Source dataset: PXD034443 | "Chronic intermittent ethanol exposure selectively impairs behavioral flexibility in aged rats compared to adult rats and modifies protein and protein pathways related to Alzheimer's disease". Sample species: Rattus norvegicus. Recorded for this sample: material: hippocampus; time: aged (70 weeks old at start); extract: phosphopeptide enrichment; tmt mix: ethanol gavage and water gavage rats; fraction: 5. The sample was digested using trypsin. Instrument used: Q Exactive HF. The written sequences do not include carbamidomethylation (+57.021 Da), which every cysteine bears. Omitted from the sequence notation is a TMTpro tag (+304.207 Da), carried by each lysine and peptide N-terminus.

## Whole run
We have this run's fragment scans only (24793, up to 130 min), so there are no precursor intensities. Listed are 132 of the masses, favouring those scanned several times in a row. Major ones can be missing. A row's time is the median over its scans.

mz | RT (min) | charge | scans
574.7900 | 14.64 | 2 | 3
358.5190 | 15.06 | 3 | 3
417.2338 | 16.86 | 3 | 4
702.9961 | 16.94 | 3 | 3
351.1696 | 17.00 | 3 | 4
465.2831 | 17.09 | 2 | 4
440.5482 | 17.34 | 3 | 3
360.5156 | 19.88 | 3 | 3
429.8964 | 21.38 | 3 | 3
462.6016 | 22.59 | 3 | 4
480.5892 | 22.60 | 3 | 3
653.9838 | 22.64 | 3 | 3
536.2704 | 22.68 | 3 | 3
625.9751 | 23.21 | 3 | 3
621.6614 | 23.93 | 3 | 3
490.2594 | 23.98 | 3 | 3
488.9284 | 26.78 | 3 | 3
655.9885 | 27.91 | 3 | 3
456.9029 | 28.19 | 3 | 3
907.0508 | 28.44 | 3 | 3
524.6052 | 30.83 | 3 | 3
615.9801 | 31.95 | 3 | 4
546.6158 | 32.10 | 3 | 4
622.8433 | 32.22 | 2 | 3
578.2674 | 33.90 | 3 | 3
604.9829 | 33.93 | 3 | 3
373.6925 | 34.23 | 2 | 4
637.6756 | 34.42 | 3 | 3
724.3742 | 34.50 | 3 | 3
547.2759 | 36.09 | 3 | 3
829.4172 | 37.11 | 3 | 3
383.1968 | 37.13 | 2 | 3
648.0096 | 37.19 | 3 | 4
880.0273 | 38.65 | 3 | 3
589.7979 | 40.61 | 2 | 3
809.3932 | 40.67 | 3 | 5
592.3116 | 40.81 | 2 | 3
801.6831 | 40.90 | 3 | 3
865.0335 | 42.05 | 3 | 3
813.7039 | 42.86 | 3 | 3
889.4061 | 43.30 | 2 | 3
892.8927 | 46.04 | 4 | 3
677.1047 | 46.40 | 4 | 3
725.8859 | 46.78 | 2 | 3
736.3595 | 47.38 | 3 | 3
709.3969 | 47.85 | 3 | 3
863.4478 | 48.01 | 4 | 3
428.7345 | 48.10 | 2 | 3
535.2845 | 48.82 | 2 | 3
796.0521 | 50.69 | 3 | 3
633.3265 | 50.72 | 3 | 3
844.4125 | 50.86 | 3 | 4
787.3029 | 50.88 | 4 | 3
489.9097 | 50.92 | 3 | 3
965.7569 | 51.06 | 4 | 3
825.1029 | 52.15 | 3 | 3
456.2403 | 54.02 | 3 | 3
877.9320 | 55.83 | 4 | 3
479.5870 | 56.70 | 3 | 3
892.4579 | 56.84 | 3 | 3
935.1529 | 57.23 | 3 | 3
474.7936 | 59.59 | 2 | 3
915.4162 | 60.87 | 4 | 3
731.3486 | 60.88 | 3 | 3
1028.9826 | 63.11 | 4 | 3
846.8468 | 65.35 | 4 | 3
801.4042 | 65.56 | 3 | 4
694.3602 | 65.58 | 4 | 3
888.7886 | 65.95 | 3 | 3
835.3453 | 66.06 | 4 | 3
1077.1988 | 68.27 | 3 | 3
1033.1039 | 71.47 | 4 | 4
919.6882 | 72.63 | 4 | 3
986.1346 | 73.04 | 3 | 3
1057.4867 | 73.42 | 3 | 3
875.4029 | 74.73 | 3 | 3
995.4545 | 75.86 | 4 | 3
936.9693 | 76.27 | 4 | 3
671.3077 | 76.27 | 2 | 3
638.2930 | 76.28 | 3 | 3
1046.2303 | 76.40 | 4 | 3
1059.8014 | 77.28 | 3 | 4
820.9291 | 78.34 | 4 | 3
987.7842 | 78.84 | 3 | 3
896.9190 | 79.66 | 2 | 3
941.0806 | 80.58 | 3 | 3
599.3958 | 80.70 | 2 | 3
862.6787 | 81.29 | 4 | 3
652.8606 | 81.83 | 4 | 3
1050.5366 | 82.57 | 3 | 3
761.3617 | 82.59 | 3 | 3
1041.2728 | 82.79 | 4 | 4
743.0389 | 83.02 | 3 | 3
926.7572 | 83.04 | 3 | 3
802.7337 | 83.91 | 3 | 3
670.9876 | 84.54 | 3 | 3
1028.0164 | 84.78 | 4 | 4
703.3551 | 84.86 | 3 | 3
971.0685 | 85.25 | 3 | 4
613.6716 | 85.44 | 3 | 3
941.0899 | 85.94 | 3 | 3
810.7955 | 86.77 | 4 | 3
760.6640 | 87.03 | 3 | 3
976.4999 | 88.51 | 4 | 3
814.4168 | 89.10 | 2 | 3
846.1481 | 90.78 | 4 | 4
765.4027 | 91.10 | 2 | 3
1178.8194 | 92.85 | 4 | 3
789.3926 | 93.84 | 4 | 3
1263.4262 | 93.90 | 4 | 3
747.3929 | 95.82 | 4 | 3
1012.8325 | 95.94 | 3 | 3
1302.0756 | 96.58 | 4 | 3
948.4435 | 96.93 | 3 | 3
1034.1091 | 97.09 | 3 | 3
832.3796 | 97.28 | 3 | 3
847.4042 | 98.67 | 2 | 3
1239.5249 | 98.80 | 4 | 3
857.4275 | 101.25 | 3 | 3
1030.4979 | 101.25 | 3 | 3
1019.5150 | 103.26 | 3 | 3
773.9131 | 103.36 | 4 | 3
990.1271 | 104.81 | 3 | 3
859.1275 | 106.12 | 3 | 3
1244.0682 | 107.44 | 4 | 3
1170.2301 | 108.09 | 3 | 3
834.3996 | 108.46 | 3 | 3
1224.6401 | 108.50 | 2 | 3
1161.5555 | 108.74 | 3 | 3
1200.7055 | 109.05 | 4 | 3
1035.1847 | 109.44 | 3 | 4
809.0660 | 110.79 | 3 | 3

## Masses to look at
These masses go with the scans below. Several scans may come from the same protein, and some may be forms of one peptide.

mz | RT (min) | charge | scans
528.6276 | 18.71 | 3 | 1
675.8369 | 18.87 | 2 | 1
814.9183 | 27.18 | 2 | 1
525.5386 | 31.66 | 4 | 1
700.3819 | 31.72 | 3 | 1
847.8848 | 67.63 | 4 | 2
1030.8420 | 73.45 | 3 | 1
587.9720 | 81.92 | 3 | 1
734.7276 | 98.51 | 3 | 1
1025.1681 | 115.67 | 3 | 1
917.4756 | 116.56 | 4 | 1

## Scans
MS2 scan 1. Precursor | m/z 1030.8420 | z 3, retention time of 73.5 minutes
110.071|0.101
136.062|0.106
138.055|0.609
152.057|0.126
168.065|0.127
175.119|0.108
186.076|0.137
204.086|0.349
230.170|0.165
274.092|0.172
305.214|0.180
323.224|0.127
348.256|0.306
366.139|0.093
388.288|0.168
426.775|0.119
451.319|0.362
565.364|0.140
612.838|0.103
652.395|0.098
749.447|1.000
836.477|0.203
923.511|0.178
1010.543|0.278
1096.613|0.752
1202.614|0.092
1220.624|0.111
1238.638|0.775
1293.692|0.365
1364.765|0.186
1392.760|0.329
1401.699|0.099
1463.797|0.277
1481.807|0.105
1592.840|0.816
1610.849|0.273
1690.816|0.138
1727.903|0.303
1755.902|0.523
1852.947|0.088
Matched peaks: 451.32 y1 +K, 565.36 y2 +N, 652.40 y3 +S, 749.45 y4 +P, 836.48 y5 +S, 923.51 y6 +S, 1010.54 y7 +S, 1238.64 y9 +PM, 1401.70 y10 +Y, 426.78 b2^2+ +KD, 1220.62 y9-18, 305.21 cleaved tag
Interpretation: KDENGAS[+79.9663]VAEYPMSSSPSNK
Confidence: 0.90
From: Proline-rich membrane anchor 1 (Prima1, D3ZZP4)

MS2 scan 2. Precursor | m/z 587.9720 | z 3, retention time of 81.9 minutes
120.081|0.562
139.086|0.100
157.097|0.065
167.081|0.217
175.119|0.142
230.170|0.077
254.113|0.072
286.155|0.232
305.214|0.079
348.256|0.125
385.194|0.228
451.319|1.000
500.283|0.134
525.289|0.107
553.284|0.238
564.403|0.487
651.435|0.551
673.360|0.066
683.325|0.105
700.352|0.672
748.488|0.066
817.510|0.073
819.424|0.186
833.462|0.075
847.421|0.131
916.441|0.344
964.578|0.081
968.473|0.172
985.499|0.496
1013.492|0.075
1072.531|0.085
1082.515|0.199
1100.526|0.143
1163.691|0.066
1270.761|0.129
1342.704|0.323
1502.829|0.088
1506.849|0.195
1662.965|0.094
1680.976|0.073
Matched peaks: none made
Interpretation: no reliable match

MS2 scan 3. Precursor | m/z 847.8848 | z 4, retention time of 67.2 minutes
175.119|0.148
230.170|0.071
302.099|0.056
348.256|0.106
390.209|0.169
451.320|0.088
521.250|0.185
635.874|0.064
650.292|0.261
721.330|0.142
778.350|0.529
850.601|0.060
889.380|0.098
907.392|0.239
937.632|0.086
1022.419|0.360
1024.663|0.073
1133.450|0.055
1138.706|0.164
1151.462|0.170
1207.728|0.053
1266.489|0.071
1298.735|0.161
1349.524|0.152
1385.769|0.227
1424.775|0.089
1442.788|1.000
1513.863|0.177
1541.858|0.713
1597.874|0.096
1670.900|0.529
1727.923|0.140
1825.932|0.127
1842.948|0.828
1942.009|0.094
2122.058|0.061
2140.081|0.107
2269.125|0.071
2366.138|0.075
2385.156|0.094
Matched peaks: 175.12 y1 +R, 390.21 y3 +SQ, 521.25 y4 +M, 650.29 y5 +E, 721.33 y6 +A, 778.35 y7 +G, 907.39 y8 +E, 1022.42 y9 +D, 1151.46 y10 +E, 1266.49 y11 +D, 850.60 b2 +KL, 937.63 b3 +S, 1024.66 b4 +S, 1138.71 b5 +N, 1298.74 b6 +C, 1385.77 b7 +S, 1442.79 b8 +G, 1541.86 b9 +V, 1670.90 b10 +E, 1727.92 b11 +G, 1842.95 b12 +D, 1942.01 b13 +V, 889.38 y8-18, 1133.45 y10-18, 1349.52 y12-98, 1424.78 b8-18, 1825.93 b12-17, 2140.08 b15-98, 2269.13 b16-98, 1513.86 a9, 302.10 EGD internal
Interpretation: KLSSNCSGVEGDVT[+79.9663]DEDEGAEMSQR
Confidence: 0.99
From: Phosphoinositide phospholipase C (Plcl2, F1M324)

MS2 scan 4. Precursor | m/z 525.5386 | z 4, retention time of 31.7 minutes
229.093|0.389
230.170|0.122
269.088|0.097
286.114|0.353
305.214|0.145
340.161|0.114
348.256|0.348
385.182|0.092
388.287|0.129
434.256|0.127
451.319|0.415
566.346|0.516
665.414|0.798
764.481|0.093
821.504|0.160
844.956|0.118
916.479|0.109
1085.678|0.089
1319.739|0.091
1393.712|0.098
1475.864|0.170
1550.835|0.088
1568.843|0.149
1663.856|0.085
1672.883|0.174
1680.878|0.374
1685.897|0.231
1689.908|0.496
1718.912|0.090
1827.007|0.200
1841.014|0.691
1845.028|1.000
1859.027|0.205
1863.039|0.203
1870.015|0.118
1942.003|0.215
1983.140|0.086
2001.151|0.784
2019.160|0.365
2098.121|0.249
Matched peaks: 451.32 y1 +K, 566.35 y2 +D, 1085.68 y4 +SK, 434.26 b1 +E, 916.48 b5-98, 1550.84 b8-98, 305.21 cleaved tag
Interpretation: EQRES[+79.9663]SKDK
Confidence: 0.75
Could also be: EQRESS[+79.9663]KDK [0.15]
From: Monocarboxylate transporter 8 (SLC16A2, Q8K1P8)

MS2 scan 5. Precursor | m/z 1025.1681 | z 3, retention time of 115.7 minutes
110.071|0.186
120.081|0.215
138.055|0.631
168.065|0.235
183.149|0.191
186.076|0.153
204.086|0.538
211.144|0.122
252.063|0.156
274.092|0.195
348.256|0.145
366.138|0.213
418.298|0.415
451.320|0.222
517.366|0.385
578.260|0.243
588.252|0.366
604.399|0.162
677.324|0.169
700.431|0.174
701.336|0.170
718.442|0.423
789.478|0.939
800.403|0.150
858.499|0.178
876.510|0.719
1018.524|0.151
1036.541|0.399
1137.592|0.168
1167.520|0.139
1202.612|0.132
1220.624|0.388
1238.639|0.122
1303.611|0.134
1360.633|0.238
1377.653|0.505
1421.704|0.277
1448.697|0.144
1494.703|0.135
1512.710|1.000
Matched peaks: none made
Interpretation: unassigned

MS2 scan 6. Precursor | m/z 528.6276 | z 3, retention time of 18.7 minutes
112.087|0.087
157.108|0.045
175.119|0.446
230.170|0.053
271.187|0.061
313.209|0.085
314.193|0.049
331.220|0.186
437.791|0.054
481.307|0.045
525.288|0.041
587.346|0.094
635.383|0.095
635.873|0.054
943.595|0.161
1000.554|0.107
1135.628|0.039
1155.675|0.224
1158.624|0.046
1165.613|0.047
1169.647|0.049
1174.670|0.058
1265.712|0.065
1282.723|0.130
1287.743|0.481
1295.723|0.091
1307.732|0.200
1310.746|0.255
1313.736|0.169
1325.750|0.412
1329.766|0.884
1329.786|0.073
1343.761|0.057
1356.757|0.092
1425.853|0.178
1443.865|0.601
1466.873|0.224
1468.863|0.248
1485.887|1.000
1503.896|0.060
Matched peaks: 175.12 y1 +R, 331.22 y2 +R, 437.79 b2^2+ +KH, 157.11 y1-18, 313.21 y2-18, 314.19 y2-17, 525.29 y4-18, 943.60 b3-98, 1155.68 b5-98, 112.09 R-17 immonium
Interpretation: KHS[+79.9663]PDRR
Confidence: 0.99
From: G-patch domain and KOW motifs-containing protein (Gpkow, G3V8Z3)

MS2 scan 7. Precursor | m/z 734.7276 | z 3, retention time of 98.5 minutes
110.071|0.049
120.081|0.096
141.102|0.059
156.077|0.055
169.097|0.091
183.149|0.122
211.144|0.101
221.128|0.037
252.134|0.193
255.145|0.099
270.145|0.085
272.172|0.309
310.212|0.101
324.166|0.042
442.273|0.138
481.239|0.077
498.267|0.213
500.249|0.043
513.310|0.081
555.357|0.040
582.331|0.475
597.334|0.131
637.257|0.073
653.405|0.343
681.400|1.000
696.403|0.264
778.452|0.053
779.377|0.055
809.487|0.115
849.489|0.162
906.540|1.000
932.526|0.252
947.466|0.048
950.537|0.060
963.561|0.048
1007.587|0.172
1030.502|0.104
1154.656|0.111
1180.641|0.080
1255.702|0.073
Matched peaks: 272.17 y2 +PR, 498.27 y4 +PE, 597.33 y5 +V, 696.40 y6 +V, 809.49 y7 +I, 906.54 y8 +P, 1007.59 y9 +T, 1154.66 y10 +F, 1255.70 y11 +T, 442.27 b1 +H, 513.31 b2 +A, 779.38 b4 +S[+79.9663]V, 947.47 b6 +PA, 255.15 y2-17, 481.24 y4-17, 582.33 b3-98, 681.40 b4-98, 778.45 b5-98, 849.49 b6-98, 950.54 b7-98, 1030.50 b7-18, 141.10 PA-28 internal, 169.10 PA internal, 183.15 PI-28 internal, 211.14 PI internal, 252.13 PAT-18 internal, 270.15 PAT internal, 310.21 PIV internal, 110.07 H immonium, 120.08 F immonium
Interpretation: HAS[+79.9663]VPATFTPIVVPEPR
Confidence: 0.99
From: Rho guanine nucleotide exchange factor 17 (Arhgef17, A0A0G2JXT9)

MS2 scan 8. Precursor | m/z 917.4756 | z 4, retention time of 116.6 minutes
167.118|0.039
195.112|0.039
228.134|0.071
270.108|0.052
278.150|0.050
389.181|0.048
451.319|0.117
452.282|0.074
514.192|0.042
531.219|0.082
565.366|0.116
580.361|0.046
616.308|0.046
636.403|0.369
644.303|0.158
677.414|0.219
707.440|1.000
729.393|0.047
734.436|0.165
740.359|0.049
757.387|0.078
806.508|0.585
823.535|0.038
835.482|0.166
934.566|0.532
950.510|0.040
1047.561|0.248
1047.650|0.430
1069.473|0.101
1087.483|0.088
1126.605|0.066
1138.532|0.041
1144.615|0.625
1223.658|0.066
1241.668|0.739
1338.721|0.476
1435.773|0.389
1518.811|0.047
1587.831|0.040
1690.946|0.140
Matched peaks: 451.32 y1 +K, 580.36 y2 +E, 677.41 y3 +P, 734.44 y4 +G, 835.48 y5 +T, 950.51 y6 +D, 1047.56 y7 +P, 1144.62 y8 +P, 1241.67 y9 +P, 1338.72 y10 +P, 1435.77 y11 +P, 452.28 b1 +F, 565.37 b2 +L, 636.40 b3 +A, 707.44 b4 +A, 806.51 b5 +V, 934.57 b6 +Q, 1047.65 b7 +L, 1690.95 b13, 1126.61 y8-18, 1223.66 y9-18, 1518.81 y12-98, 167.12 PP-28 internal, 195.11 PP internal, 228.13 VQ internal, 270.11 PDG internal, 531.22 PDGFN internal, 644.30 PDGFNL internal
Interpretation: FLAAVQLPDGFNLLCST[+79.9663]PPPPPDTGPEK
Confidence: 0.80
Could also be: FLAAVQLPDGFNLLCS[+79.9663]TPPPPPDTGPEK [0.20]
From: Rho guanine nucleotide exchange factor 17 (Arhgef17, A0A0G2JXT9)

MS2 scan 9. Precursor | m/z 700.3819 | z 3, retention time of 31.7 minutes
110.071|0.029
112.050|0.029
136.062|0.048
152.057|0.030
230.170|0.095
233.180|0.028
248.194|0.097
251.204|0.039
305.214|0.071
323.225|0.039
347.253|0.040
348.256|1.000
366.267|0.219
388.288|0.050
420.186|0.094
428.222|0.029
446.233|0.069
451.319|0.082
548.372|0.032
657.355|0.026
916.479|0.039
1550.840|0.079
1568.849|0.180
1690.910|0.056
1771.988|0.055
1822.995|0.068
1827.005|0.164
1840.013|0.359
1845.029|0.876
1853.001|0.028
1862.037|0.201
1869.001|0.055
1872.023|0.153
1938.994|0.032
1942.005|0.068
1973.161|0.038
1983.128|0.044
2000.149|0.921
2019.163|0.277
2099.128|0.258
Matched peaks: 451.32 y1 +K, 916.48 b5-98, 1550.84 b8-98, 2099.13 precursor, 305.21 cleaved tag
Interpretation: EQRES[+79.9663]SKDK
Confidence: 0.50
Could also be: EQRESS[+79.9663]KDK [0.35]
From: Monocarboxylate transporter 8 (SLC16A2, Q8K1P8)

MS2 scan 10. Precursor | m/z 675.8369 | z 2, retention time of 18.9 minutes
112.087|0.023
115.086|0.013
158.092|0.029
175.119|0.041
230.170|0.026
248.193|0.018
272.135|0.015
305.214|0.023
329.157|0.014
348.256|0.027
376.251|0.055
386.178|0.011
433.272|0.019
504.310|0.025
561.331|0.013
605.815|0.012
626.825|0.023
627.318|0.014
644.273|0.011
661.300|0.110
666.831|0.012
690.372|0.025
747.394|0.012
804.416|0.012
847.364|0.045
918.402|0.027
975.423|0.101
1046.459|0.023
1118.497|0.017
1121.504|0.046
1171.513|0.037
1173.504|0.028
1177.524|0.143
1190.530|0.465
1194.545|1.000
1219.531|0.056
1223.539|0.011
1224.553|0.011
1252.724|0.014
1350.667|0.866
Matched peaks: 175.12 y1 +R, 661.30 y9, 847.36 y11 +GE, 918.40 y12 +A, 975.42 y13 +G, 376.25 b1 +A, 433.27 b2 +G, 504.31 b3 +A, 561.33 b4 +G, 690.37 b5 +E, 747.39 b6 +G, 804.42 b7 +G, 158.09 y1-17, 272.14 y3-17, 329.16 y4-17, 386.18 y5-17, 644.27 y9-17, 348.26 a1, 666.83 precursor-18^2+, 1350.67 precursor, 112.09 R-17 immonium, 305.21 cleaved tag
Interpretation: AGAGEGGGSGGGGR
Confidence: 0.99
From: Phosphoinositide phospholipase C (Plcl2, F1M324)

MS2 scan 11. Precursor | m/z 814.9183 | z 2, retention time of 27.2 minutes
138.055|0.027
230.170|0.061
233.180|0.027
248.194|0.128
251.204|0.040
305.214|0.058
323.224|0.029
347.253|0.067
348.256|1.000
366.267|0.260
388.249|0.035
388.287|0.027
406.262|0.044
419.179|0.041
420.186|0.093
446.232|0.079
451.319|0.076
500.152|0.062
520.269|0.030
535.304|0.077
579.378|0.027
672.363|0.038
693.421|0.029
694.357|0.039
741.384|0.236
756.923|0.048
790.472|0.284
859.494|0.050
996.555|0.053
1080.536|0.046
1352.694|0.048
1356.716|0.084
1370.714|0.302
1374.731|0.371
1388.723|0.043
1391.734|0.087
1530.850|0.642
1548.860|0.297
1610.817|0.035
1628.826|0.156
Matched peaks: 451.32 y1 +K, 579.38 y2 +Q, 693.42 y3 +N, 790.47 y4 +P, 406.26 b1 +T, 535.30 b2 +E, 672.36 b3 +H, 420.19 b4^2+ +S[+79.9663], 859.49 y5-98, 996.56 y6-98, 741.38 b4-98, 1080.54 b7-98, 1628.83 precursor, 305.21 cleaved tag
Interpretation: TEHS[+79.9663]PNQK
Confidence: 0.99
From: non-specific serine/threonine protein kinase (Bmp2k, A0A8I6GK59)

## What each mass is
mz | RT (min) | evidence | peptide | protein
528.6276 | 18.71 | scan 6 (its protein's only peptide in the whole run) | KHS[+79.9663]PDRR | Gpkow (rests on one peptide)
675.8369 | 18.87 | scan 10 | AGAGEGGGSGGGGR | Plcl2
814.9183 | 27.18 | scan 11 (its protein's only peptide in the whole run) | TEHS[+79.9663]PNQK | Bmp2k (rests on one peptide)
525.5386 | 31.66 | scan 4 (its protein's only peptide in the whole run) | EQRES[+79.9663]SKDK (site uncertain) | SLC16A2 (rests on one peptide)
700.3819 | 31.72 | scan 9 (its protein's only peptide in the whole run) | EQRES[+79.9663]SKDK (site uncertain) | SLC16A2 (rests on one peptide)
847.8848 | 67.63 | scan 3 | KLSSNCSGVEGDVT[+79.9663]DEDEGAEMSQR | Plcl2
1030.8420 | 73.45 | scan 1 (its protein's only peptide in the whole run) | KDENGAS[+79.9663]VAEYPMSSSPSNK | Prima1 (rests on one peptide)
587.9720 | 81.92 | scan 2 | not assigned | -
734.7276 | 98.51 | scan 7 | HAS[+79.9663]VPATFTPIVVPEPR | Arhgef17
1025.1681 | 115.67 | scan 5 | not assigned | -
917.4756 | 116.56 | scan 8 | FLAAVQLPDGFNLLCST[+79.9663]PPPPPDTGPEK (site uncertain) | Arhgef17

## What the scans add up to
- Scans 3 and 10: 2 peptides of Phosphoinositide phospholipase C (Plcl2, F1M324). These scans cover residues 29-42 and 572-596 of its 1128 residues.
- Scans 7 and 8: 2 peptides of Rho guanine nucleotide exchange factor 17 (Arhgef17, A0A0G2JXT9). These scans cover residues 952-968 and 1969-1996 of its 2057 residues.